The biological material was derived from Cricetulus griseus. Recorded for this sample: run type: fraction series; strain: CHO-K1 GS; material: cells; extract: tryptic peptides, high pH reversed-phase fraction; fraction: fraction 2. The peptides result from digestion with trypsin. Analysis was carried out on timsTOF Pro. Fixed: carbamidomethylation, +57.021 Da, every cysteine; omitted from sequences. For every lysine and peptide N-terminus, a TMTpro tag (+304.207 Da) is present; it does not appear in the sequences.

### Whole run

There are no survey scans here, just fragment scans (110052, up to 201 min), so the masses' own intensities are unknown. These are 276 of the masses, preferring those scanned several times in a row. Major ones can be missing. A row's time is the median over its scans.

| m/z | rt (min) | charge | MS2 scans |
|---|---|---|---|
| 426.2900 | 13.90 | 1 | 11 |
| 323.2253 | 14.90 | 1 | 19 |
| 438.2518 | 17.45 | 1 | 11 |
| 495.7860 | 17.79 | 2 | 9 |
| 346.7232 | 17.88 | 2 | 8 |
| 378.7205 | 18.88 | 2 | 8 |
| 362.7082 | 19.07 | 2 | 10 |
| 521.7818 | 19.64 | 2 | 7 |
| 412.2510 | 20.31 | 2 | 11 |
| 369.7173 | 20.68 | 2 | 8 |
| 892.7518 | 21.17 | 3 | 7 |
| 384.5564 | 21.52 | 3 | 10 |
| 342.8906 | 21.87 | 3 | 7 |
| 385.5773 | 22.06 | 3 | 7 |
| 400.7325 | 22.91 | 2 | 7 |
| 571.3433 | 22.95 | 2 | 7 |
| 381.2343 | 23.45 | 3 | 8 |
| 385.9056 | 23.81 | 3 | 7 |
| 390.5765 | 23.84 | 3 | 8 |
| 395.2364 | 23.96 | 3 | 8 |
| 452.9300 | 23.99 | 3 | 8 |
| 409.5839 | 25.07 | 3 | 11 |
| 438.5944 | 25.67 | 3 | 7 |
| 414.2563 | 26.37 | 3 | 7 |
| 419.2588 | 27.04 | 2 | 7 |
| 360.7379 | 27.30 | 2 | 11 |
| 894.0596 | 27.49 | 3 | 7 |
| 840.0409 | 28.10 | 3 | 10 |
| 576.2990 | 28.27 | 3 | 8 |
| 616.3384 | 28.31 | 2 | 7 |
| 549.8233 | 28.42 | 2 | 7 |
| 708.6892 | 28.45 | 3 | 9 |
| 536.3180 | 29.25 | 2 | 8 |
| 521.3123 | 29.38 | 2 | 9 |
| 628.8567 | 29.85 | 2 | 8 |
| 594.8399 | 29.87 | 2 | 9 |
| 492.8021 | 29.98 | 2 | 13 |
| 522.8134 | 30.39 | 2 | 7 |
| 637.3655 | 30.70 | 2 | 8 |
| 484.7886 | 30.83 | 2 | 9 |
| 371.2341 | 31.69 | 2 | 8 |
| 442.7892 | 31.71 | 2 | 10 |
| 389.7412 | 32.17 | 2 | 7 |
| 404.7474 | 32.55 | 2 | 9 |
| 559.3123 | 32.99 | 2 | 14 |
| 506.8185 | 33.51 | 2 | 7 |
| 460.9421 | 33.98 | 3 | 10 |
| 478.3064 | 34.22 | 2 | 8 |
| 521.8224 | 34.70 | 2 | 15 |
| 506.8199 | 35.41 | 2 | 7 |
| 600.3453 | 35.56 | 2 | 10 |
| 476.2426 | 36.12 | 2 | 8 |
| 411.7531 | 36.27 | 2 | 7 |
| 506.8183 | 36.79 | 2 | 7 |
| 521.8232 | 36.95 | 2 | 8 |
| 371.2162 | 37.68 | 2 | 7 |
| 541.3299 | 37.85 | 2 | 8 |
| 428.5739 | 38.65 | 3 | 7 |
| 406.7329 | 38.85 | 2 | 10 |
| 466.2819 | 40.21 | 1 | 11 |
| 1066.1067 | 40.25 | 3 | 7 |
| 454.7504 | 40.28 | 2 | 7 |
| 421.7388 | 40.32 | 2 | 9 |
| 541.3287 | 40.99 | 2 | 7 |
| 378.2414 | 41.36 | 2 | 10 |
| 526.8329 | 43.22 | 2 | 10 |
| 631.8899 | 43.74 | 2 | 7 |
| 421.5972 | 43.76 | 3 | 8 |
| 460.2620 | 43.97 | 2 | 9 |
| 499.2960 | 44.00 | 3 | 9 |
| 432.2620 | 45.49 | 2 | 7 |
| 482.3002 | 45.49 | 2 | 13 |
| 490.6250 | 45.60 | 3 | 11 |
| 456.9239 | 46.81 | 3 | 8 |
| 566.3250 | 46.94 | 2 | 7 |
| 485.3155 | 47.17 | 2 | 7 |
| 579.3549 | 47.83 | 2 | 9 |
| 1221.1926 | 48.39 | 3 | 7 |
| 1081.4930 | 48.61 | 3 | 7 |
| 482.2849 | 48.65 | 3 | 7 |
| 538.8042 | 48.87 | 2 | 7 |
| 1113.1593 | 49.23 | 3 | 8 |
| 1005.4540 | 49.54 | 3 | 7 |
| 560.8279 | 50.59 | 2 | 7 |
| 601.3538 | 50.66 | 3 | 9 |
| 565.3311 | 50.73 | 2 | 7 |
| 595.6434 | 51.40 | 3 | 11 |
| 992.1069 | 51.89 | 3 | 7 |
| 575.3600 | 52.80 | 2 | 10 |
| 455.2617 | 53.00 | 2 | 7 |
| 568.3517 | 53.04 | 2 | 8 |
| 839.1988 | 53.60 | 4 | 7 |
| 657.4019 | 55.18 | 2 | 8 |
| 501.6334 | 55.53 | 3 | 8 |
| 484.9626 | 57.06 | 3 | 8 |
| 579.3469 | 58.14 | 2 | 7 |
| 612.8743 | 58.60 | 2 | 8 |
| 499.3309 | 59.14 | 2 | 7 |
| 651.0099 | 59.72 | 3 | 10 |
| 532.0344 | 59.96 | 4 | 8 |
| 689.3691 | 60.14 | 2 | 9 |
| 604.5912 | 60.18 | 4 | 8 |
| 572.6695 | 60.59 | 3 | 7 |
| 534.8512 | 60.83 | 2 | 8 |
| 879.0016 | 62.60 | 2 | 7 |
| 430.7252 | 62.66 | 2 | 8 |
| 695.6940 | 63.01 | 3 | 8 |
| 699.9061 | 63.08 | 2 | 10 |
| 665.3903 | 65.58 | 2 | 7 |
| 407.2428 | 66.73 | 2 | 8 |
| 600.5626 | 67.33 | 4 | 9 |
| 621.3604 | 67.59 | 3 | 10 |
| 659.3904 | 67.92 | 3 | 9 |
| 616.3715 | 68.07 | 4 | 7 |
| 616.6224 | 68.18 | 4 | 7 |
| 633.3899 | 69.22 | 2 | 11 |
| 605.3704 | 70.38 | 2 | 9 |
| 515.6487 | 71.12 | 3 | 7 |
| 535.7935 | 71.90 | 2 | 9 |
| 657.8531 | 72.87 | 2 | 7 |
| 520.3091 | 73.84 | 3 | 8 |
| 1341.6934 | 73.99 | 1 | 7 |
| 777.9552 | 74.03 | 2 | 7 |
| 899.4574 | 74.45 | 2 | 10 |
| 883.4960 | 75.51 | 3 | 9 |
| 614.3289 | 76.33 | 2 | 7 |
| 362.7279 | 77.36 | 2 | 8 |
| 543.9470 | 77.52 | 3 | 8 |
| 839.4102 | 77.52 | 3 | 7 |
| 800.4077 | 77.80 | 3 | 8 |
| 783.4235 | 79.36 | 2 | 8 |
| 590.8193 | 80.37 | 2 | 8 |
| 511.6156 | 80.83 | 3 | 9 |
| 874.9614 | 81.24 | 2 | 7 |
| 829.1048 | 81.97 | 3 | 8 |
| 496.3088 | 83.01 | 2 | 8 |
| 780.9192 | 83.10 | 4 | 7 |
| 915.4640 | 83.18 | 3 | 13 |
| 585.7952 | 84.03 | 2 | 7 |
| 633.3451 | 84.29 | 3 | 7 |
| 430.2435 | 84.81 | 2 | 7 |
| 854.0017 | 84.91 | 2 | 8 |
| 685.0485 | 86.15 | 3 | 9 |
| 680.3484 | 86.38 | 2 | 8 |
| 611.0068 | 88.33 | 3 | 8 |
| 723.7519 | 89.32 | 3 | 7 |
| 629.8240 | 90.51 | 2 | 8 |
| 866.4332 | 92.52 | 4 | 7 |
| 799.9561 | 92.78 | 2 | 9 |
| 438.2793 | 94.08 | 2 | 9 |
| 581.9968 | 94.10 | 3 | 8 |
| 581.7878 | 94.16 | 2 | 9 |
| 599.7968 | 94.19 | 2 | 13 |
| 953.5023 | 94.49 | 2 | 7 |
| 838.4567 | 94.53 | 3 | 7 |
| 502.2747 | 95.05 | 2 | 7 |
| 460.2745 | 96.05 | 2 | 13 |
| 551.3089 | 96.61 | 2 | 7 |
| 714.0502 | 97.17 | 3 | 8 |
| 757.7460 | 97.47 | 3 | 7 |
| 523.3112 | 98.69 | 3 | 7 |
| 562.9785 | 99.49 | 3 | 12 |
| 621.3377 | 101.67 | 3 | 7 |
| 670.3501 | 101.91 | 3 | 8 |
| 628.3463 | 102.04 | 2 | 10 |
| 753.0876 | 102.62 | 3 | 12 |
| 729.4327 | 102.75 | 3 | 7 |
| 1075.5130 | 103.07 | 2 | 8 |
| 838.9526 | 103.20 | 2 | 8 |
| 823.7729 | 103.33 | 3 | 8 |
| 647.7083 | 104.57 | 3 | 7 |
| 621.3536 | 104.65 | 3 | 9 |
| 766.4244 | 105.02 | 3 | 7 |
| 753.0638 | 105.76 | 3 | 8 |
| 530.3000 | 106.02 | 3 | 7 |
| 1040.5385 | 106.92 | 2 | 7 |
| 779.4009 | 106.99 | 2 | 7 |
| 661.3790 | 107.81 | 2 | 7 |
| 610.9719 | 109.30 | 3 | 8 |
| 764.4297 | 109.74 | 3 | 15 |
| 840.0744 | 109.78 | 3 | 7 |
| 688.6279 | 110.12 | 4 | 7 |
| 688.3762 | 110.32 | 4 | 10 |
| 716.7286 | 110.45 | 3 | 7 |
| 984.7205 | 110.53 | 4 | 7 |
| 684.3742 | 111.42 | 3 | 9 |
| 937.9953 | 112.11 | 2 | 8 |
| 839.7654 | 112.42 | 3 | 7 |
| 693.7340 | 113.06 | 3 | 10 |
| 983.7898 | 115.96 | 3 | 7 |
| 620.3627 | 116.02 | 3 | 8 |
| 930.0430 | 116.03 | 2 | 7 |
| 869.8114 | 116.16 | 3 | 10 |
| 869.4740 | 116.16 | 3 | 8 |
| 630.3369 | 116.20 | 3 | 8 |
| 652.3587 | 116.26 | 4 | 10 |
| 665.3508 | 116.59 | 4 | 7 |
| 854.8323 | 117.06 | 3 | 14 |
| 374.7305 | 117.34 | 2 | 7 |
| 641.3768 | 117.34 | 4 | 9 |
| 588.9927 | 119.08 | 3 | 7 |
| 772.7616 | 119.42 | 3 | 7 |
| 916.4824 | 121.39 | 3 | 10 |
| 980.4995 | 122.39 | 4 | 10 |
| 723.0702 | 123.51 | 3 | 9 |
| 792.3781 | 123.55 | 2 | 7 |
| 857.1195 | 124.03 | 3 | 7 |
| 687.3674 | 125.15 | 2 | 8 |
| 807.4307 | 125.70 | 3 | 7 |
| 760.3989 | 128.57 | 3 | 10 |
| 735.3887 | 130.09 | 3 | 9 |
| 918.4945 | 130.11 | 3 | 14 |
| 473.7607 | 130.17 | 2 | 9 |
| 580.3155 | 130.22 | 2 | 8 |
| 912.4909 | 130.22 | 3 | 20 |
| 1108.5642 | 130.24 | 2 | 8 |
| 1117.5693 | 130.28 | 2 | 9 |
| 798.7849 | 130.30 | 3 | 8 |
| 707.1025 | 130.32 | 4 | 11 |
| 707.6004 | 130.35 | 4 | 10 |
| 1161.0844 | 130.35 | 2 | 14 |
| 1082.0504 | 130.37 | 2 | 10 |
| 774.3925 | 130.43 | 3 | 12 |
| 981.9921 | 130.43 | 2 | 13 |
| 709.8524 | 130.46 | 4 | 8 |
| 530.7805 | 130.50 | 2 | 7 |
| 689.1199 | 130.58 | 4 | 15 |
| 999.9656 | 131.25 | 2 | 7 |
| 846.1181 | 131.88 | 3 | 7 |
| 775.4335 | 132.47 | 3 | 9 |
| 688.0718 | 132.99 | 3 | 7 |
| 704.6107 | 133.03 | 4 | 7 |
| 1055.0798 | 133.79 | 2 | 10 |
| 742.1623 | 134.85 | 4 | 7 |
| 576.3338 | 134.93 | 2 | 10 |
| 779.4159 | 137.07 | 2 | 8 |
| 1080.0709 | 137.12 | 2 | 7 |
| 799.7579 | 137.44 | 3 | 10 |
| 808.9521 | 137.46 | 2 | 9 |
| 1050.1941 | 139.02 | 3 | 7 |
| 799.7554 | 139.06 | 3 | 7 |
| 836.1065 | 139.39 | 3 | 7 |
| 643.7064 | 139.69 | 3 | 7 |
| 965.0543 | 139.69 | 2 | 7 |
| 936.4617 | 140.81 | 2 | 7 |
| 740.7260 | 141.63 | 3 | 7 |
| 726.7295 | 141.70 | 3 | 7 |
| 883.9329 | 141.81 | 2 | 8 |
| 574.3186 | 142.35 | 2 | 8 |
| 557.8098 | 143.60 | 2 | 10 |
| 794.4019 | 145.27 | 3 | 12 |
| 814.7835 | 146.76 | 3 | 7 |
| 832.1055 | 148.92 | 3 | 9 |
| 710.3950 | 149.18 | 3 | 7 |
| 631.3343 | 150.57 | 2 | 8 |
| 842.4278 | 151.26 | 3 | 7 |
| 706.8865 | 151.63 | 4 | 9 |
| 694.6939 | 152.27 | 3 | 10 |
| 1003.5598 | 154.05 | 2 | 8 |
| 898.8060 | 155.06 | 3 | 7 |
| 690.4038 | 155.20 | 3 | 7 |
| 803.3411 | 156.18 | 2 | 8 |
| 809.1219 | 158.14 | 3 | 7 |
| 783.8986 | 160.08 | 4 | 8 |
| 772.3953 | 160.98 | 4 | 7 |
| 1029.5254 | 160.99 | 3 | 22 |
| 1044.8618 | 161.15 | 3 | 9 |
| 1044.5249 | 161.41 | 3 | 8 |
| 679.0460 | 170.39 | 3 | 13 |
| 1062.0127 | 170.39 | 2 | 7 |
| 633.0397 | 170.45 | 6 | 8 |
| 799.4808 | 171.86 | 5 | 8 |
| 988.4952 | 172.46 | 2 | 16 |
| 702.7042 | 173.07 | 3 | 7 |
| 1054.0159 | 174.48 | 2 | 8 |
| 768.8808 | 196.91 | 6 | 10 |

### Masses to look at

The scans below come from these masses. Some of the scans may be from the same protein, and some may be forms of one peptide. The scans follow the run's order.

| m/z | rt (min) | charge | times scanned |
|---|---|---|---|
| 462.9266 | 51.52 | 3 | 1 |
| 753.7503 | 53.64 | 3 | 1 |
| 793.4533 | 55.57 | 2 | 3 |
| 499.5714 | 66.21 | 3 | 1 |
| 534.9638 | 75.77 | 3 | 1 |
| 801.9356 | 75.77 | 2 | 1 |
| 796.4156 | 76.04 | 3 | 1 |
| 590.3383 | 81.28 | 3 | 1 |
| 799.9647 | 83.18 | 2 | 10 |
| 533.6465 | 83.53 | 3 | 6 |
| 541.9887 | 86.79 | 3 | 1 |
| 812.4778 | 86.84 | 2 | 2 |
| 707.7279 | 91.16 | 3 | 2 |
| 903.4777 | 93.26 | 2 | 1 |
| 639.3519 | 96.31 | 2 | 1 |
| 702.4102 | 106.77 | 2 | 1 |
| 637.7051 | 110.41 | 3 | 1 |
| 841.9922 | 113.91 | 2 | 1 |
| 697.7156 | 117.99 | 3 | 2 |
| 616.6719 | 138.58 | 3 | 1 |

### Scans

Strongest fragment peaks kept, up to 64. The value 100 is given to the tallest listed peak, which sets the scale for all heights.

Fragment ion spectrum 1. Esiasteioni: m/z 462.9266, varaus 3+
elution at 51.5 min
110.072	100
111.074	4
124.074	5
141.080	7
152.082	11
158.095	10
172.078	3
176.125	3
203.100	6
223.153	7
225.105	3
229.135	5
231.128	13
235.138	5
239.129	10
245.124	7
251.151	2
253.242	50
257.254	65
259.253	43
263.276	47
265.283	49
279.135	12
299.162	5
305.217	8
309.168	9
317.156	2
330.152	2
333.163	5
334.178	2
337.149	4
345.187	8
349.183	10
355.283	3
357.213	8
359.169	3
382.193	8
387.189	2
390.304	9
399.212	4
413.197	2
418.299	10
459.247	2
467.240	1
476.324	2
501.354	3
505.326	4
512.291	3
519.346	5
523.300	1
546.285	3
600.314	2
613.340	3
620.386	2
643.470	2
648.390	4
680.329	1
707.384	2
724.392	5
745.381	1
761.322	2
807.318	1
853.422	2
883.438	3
Call: LSHQAEELR (0.95)
Annotated peaks: y4 at 546.285, y5^2 at 309.168, y6 at 745.381, b1 at 418.299, b2 at 505.326, y1-NH3 at 158.095, a1 at 390.304, imm H at 110.072, imm H isotope at 111.074

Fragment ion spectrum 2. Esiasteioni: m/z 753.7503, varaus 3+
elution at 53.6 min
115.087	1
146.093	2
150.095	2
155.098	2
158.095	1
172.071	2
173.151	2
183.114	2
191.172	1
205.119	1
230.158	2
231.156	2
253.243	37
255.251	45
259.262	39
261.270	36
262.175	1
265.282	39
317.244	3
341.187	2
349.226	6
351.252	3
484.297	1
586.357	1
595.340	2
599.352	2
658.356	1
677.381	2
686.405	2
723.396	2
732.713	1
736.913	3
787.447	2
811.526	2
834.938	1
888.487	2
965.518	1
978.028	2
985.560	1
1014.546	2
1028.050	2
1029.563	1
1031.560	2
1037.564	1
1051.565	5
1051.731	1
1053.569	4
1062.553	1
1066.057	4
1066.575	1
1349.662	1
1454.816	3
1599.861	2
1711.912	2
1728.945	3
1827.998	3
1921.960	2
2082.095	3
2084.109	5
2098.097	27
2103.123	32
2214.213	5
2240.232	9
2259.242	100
Call: EKTETSSTQQVAVSR (0.65)
Annotated peaks: y7 at 787.447, y8 at 888.487, y10 at 1062.553, b5^2 at 599.352, b8^2 at 736.913, b10 at 1728.945, b11 at 1827.998, y1-NH3 at 158.095, b7-H2O^2 at 677.381, b8-H2O at 1454.816, b10-NH3 at 1711.912, precursor at 2259.242

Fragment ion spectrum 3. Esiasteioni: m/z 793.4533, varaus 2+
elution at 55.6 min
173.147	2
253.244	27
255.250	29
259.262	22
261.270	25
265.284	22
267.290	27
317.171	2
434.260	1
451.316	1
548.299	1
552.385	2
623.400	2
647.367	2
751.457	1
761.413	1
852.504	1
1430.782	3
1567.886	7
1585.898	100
Call: ENVSTQATK (0.90)
Annotated peaks: y1 at 451.316, y3 at 623.400, y4 at 751.457, y5 at 852.504, b2 at 548.299, b3 at 647.367, precursor at 1585.898

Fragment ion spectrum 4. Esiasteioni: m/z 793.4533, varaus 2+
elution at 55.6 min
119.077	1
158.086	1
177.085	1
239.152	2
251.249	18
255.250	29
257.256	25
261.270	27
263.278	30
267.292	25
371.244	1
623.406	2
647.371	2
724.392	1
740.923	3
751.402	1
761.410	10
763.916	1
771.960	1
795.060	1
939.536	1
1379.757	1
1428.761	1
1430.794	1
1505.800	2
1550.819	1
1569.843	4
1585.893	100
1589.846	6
Call: ENVSTQATK (0.90)
Annotated peaks: y3 at 623.406, y6 at 939.536, b3 at 647.371

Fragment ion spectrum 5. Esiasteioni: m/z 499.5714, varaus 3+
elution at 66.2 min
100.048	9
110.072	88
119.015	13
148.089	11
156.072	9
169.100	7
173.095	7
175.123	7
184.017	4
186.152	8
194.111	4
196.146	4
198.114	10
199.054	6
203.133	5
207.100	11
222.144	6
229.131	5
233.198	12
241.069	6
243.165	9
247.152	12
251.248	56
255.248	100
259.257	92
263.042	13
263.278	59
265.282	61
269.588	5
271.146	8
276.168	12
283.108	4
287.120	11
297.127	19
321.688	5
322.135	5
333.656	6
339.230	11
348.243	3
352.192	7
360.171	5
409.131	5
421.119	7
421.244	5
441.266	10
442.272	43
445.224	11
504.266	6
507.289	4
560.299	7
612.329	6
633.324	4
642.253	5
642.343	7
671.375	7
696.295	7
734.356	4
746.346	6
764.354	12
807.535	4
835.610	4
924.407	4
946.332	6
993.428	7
Call: HMCMELDTR (0.99)
Annotated peaks: y2 at 276.168, y5 at 633.324, y6 at 764.354, y7 at 924.407, b1 at 442.272, b5 at 993.428, y6-H2O at 746.346, imm H at 110.072

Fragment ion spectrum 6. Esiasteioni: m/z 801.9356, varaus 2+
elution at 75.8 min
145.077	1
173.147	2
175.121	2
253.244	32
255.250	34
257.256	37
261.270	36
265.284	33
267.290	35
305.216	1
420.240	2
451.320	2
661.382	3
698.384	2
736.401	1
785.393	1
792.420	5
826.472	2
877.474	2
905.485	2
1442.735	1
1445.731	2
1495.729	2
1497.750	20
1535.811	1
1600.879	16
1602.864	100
Call: DSVEGICSK (0.90)
Annotated peaks: y1 at 451.320, y3 at 698.384, b1 at 420.240, b5 at 792.420, b6 at 905.485, precursor at 1602.864, intact tag at 305.216

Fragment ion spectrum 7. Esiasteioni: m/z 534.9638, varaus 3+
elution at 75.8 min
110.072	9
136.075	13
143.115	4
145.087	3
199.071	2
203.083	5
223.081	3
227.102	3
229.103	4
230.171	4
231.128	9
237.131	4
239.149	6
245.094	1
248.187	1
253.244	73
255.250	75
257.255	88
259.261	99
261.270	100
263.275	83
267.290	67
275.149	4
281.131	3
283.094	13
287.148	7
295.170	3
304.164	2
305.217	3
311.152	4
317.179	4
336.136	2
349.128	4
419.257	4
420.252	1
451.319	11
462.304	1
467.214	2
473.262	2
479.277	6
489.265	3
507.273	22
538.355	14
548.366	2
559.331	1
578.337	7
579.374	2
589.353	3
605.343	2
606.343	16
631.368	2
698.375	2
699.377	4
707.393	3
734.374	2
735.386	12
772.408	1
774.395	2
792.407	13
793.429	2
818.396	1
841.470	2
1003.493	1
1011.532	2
Same neutral mass as scan 6, in a different charge state and at about the same time. Shared peaks include that scan's b5, y1 and y3.
Call: DSVEGICSK (0.90)
Annotated peaks: y1 at 451.319, y2 at 538.355, y3 at 698.375, b2 at 507.273, b3 at 606.343, b4 at 735.386, b5 at 792.407, b2-H2O at 489.265, b5-H2O at 774.395, a2 at 479.277, a4 at 707.393, intact tag at 305.217

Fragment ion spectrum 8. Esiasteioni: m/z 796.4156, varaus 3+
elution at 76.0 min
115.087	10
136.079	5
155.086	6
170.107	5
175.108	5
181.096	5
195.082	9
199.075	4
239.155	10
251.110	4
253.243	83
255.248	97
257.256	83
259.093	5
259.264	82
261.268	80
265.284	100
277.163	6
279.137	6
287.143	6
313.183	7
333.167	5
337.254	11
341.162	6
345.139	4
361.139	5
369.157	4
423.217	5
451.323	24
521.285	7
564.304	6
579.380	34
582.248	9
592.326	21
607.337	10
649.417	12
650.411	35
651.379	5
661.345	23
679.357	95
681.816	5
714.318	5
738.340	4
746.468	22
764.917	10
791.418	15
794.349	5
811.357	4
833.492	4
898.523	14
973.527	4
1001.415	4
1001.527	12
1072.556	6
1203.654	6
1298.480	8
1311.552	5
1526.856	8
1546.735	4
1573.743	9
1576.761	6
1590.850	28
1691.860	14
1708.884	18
Call: SEASPPQSGDTQTFAQK (0.99)
Annotated peaks: y1 at 451.323, y2 at 579.380, y3 at 650.411, y5 at 898.523, y13 at 1708.884, b2 at 521.285, b3 at 592.326, b4 at 679.357, b7 at 1001.527, y13-NH3 at 1691.860, b4-H2O at 661.345, b13-NH3 at 1573.743, a7 at 973.527, internal-DTQ at 345.139, internal-PPQSGD at 582.248

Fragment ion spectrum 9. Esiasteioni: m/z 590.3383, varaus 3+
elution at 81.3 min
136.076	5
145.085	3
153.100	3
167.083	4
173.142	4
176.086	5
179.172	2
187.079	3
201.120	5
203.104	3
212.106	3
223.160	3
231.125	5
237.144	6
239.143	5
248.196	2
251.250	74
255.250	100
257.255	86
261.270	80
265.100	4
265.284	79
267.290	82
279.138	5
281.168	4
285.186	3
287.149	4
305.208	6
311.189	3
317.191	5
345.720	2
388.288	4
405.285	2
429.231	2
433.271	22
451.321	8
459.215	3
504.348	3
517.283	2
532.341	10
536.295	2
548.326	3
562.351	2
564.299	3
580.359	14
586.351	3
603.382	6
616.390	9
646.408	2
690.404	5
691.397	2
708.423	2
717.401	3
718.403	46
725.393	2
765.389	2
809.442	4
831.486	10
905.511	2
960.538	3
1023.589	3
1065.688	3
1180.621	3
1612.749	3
Call: QVADLETQEK (0.99)
Annotated peaks: y1 at 451.321, y2 at 580.359, y3 at 708.423, b1 at 433.271, b2 at 532.341, b3 at 603.382, b4 at 718.403, b5 at 831.486, b6 at 960.538, y2-H2O at 562.351, y3-H2O at 690.404, y3-NH3 at 691.397, b3-NH3 at 586.351, a1 at 405.285, a2 at 504.348

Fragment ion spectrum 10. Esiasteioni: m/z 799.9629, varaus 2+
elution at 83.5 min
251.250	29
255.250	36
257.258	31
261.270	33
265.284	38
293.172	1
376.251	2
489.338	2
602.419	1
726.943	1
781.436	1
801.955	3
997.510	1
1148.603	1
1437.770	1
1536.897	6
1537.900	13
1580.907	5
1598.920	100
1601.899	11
Call: AILSESENK (0.90)
Annotated peaks: y4 at 781.436, y6 at 997.510, b1 at 376.251, b2 at 489.338, b3 at 602.419, b8 at 1148.603, precursor at 1598.920

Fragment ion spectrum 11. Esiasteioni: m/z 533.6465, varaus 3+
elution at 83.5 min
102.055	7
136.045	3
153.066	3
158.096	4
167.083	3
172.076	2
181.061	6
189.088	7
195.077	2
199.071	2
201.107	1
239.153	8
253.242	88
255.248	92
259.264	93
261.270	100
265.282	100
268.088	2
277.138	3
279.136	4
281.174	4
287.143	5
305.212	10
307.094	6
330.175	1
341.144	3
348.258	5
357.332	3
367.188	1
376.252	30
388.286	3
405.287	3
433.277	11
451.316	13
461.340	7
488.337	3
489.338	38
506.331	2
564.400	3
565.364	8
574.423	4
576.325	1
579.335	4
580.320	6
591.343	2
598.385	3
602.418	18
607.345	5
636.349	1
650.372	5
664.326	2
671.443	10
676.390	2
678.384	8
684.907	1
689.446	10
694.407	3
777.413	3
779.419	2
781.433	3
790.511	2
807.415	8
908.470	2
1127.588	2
Same neutral mass as scan 10, at another charge and at about the same time. Recurring here: that scan's b1, b2, b3 and y4.
Call: AILSESENK (0.99)
Annotated peaks: y1 at 451.316, y2 at 565.364, y3 at 694.407, y4 at 781.433, b1 at 376.252, b2 at 489.338, b3 at 602.418, b4 at 689.446, y3-H2O at 676.390, b4-H2O at 671.443, a1 at 348.258, a2 at 461.340, a3 at 574.423, imm E at 102.055, intact tag at 305.212

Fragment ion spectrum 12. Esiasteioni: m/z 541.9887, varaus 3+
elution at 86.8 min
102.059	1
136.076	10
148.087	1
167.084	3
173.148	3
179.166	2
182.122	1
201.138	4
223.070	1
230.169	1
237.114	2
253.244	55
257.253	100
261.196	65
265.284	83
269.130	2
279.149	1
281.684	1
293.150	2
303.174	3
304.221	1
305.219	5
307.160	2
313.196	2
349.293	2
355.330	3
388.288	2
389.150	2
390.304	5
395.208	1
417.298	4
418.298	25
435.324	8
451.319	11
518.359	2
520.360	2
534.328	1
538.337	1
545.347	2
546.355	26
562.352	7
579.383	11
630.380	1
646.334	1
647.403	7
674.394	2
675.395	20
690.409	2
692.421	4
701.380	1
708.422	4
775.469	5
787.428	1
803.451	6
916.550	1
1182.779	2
Call: LQEQLEQK (0.99)
Annotated peaks: y1 at 451.319, y2 at 579.383, y3 at 708.422, b1 at 418.298, b2 at 546.355, b3 at 675.395, b4 at 803.451, b5 at 916.550, y2-NH3 at 562.352, y2-NH3^2 at 281.684, y3-H2O at 690.409, a1 at 390.304, a2 at 518.359, a3 at 647.403

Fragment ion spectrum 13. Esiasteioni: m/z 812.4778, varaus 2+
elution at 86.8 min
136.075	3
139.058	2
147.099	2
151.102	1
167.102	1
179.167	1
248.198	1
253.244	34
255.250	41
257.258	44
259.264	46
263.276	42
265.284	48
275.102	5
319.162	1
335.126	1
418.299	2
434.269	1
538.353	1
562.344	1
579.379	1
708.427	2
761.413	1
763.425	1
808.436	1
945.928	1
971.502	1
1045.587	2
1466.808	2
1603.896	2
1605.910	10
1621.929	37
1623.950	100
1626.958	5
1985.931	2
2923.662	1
The same neutral mass as scan 12, in a different charge state and at about the same time. Recurring here: scan 12's b1, y2 and y3.
Call: LQEQLEQK (0.90)
Annotated peaks: y2 at 579.379, y3 at 708.427, b1 at 418.299, b6 at 1045.587, y2-NH3 at 562.344, precursor at 1623.950

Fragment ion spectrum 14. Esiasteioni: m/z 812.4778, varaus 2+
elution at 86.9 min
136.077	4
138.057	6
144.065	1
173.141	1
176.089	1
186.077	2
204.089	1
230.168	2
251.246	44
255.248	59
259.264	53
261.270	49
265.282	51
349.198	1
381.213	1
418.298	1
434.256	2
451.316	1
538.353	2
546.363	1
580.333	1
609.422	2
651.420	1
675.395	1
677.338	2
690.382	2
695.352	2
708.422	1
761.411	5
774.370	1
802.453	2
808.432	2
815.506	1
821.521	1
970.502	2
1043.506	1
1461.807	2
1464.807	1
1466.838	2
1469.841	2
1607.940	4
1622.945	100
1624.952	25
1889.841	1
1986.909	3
Same neutral mass as scan 12, at another charge and at about the same time. The peaks in common include that scan's b1, b2, b3, y1 and y3.
Call: LQEQLEQK (0.90)
Annotated peaks: y1 at 451.316, y3 at 708.422, y4 at 821.521, b1 at 418.298, b2 at 546.363, b3 at 675.395

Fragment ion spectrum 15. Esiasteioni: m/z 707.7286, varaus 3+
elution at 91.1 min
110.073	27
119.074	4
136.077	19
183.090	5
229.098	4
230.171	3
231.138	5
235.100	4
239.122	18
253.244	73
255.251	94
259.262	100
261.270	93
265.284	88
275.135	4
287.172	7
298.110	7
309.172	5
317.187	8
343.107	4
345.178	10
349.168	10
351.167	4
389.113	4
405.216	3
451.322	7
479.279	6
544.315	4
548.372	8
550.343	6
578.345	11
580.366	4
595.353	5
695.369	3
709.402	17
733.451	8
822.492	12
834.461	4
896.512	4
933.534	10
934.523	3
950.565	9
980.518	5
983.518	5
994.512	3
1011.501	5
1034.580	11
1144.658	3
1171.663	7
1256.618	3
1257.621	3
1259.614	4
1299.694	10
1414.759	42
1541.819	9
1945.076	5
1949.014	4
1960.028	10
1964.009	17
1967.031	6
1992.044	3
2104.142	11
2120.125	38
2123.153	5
Call: SSVQQVTHQLEEK (0.99)
Annotated peaks: y1 at 451.322, y2 at 580.366, y3 at 709.402, y4 at 822.492, y5 at 950.565, y6^2 at 544.315, b2 at 479.279, b3 at 578.345, b5 at 834.461, b6 at 933.534, b7 at 1034.580, b9 at 1299.694, b11 at 1541.819, a3 at 550.343, imm H at 110.073

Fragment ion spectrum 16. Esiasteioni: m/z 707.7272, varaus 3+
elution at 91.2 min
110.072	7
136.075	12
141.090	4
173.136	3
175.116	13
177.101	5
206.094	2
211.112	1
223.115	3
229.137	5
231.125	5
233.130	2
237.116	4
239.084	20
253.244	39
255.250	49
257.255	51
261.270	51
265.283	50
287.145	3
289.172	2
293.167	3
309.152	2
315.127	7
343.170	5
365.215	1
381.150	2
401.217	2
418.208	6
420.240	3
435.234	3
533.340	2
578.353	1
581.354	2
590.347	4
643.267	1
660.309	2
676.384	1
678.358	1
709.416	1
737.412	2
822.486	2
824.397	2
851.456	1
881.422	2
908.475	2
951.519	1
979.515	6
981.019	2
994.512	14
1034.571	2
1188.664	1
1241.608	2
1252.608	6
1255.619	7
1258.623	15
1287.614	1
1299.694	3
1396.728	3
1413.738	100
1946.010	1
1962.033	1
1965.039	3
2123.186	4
Same precursor as scan 15 and at about the same time. Shared peaks include scan 15's b3, b7, b9, y3 and y4.
Call: SSVQQVTHQLEEK (0.90)
Annotated peaks: y3 at 709.416, y4 at 822.486, y7 at 1188.664, b3 at 578.353, b7 at 1034.571, b9 at 1299.694, imm H at 110.072
Likely co-fragmented peptide: DLGFNGAPYR (2+), giving y3 at 435.234, b3 at 590.347, b4 at 737.412, b5 at 851.456, b7 at 979.515, y9 at 994.512

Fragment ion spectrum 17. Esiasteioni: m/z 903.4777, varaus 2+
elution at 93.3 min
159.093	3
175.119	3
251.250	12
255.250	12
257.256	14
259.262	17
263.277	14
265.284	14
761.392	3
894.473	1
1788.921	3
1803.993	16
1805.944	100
Call: LQQQQDSLWAER (0.60)
Annotated peaks: y1 at 175.119, y6 at 761.392, precursor-H2O^2 at 894.473, precursor at 1805.944, imm W at 159.093

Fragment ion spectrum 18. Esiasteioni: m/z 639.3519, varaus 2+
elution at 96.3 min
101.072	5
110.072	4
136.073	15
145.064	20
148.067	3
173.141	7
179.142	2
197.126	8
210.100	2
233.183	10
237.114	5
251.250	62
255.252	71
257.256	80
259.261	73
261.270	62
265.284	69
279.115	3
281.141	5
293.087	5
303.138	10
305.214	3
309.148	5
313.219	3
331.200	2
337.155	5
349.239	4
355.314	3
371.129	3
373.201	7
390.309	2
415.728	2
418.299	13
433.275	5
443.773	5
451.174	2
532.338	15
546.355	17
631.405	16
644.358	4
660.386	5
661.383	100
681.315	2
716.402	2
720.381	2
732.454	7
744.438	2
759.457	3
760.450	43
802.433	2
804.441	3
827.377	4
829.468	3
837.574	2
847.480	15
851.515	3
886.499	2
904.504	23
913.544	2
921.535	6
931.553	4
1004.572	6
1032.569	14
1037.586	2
Call: LQDVSGQLN (0.99)
Annotated peaks: b1 at 418.299, b2 at 546.355, b3 at 661.383, b4 at 760.450, b5 at 847.480, b6 at 904.504, b7 at 1032.569, b3-NH3 at 644.358, b5-H2O at 829.468, b6-H2O at 886.499, a4 at 732.454, a7 at 1004.572, imm Q at 101.072, intact tag at 305.214

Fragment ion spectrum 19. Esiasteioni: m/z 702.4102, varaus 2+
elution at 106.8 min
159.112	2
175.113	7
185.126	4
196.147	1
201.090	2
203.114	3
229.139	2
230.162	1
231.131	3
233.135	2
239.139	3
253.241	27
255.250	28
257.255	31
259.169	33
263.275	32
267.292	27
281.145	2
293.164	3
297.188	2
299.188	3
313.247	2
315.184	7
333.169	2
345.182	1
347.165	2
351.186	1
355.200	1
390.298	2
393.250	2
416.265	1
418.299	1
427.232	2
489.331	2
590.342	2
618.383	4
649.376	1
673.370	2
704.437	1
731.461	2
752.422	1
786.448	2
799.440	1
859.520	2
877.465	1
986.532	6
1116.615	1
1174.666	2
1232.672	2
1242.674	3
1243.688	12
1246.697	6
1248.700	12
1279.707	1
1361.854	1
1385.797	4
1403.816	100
Call: LAELQEQLR (0.90)
Annotated peaks: y3 at 416.265, y5 at 673.370, y6 at 786.448, y8 at 986.532, b1 at 418.299, b2 at 489.331, b3 at 618.383, b4 at 731.461, b5 at 859.520, b7 at 1116.615, a1 at 390.298, precursor at 1403.816

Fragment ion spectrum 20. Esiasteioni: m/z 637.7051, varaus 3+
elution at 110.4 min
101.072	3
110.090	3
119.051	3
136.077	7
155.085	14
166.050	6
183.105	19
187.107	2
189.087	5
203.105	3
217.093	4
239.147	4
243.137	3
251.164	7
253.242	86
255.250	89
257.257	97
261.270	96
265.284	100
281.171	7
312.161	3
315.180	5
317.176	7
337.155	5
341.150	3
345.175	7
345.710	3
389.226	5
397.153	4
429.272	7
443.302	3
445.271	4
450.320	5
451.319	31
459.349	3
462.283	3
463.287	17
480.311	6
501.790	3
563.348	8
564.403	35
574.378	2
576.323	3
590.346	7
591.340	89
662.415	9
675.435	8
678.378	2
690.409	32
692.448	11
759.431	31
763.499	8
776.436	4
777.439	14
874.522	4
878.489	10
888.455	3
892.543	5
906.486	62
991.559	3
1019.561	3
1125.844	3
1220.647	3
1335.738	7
Call: TGQVSELEAQLK (0.99)
Annotated peaks: y1 at 451.319, y2 at 564.403, y4 at 763.499, y5 at 892.543, b2 at 463.287, b3 at 591.340, b4 at 690.409, b5 at 777.439, b6 at 906.486, b7 at 1019.561, y3-NH3 at 675.435, y5-H2O at 874.522, b2-H2O at 445.271, b5-H2O at 759.431, a3 at 563.348, a4 at 662.415, a6 at 878.489, imm Q at 101.072

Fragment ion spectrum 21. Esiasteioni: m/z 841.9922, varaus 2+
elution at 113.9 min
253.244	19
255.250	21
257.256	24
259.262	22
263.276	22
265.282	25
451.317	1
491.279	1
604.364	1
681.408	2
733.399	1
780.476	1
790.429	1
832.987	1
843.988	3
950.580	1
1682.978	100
Call: ADIEGLVTEK (0.90)
Annotated peaks: y1 at 451.317, y3 at 681.408, y4 at 780.476, y6 at 950.580, b2 at 491.279, b3 at 604.364, b4 at 733.399, b5 at 790.429, precursor-H2O^2 at 832.987, precursor at 1682.978

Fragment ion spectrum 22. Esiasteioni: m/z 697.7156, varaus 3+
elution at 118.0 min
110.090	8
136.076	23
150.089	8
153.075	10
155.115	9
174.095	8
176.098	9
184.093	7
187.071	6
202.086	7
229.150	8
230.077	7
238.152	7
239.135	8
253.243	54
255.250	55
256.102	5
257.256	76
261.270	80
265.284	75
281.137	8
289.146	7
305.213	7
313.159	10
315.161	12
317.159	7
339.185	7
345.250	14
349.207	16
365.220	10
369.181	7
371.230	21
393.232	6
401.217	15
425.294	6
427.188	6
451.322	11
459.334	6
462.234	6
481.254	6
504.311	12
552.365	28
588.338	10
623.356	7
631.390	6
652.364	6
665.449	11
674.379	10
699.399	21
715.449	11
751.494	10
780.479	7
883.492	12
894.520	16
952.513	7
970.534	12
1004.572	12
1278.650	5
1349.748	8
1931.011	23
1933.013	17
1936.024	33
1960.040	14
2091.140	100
Call: SREVLDLGQVLDTGER (0.60)
Annotated peaks: y4 at 462.234, b6 at 1004.572, precursor at 2091.140, intact tag at 305.213

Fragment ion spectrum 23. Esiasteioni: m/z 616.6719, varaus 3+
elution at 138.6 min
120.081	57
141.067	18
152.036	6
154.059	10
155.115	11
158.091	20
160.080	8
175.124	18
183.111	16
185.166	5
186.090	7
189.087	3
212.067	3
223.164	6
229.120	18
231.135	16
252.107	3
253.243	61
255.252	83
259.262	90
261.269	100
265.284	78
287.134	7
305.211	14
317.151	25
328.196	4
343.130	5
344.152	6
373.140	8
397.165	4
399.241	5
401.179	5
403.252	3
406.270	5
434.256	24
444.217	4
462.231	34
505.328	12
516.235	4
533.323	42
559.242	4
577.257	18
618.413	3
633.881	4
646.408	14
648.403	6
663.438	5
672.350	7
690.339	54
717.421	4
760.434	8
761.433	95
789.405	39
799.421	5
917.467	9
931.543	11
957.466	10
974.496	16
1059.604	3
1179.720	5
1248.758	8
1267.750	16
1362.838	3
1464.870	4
Call: EVLDLGQVLDTGER (0.99)
Annotated peaks: y4 at 462.231, y5 at 577.257, y6 at 690.339, y7 at 789.405, y8 at 917.467, y9 at 974.496, b1 at 434.256, b2 at 533.323, b3 at 646.408, b4 at 761.433, b6 at 931.543, b7 at 1059.604, y1-NH3 at 158.091, y2-NH3 at 287.134, y3-NH3 at 344.152, y4-H2O at 444.217, y5-H2O at 559.242, y9-NH3 at 957.466, a2 at 505.328, a3 at 618.413, intact tag at 305.211

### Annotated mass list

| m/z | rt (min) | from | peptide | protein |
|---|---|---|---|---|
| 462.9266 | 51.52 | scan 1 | LSHQAEELR | Golga4 |
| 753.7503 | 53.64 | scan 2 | EKTETSSTQQVAVSR (uncertain) | Bromodomain-containing protein 2 (A0A061INS9), if the peptide is right |
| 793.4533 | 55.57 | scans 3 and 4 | ENVSTQATK | Golga4 |
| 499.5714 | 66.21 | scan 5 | HMCMELDTR | Golga4 |
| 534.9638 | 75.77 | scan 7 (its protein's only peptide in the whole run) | DSVEGICSK | Pcif1 (rests on one peptide) |
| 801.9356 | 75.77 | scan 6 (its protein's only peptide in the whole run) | DSVEGICSK | Pcif1 (rests on one peptide) |
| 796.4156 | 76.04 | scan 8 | SEASPPQSGDTQTFAQK | Golga4 |
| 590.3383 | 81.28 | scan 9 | QVADLETQEK | Golga4 |
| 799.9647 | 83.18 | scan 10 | AILSESENK | Golga4 |
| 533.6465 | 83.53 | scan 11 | AILSESENK | Golga4 |
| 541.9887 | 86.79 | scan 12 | LQEQLEQK | Golga4 |
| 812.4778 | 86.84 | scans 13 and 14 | LQEQLEQK | Golga4 |
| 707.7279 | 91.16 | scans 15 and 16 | SSVQQVTHQLEEK | Golga4 |
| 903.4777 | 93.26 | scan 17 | LQQQQDSLWAER (uncertain) | Golga4, if the peptide is right |
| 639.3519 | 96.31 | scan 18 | LQDVSGQLN | Bromodomain-containing protein 2 (A0A061INS9) |
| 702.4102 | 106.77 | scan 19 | LAELQEQLR | Bromodomain-containing protein 2 (A0A061INS9) |
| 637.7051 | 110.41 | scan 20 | TGQVSELEAQLK | Golga4 |
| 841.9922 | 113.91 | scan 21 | ADIEGLVTEK | Golga4 |
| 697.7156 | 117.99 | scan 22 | SREVLDLGQVLDTGER (uncertain) | Cnpy4, if the peptide is right |
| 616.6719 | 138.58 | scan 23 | EVLDLGQVLDTGER | Cnpy4 |

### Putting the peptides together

- Scans 1, 3, 4, 5, 8, 9, 10, 11, 12, 13, 14, 15, 16, 20 and 21: 10 peptides of Golgin subfamily A member 4 isoform X6 (Golga4, A0A9J7G090). These scans cover residues 56-64, 72-88, 568-576, 863-881, 1064-1072, 1124-1131, 1281-1292, 1303-1315 and 1324-1333 of its 2238 residues. Scan 17 may belong here too.
- Scans 18 and 19: 2 peptides of Bromodomain-containing protein 2 (H671_1g3222, A0A061INS9). These scans cover residues 521-529 and 741-749 of its 802 residues. Scan 2 may belong here too.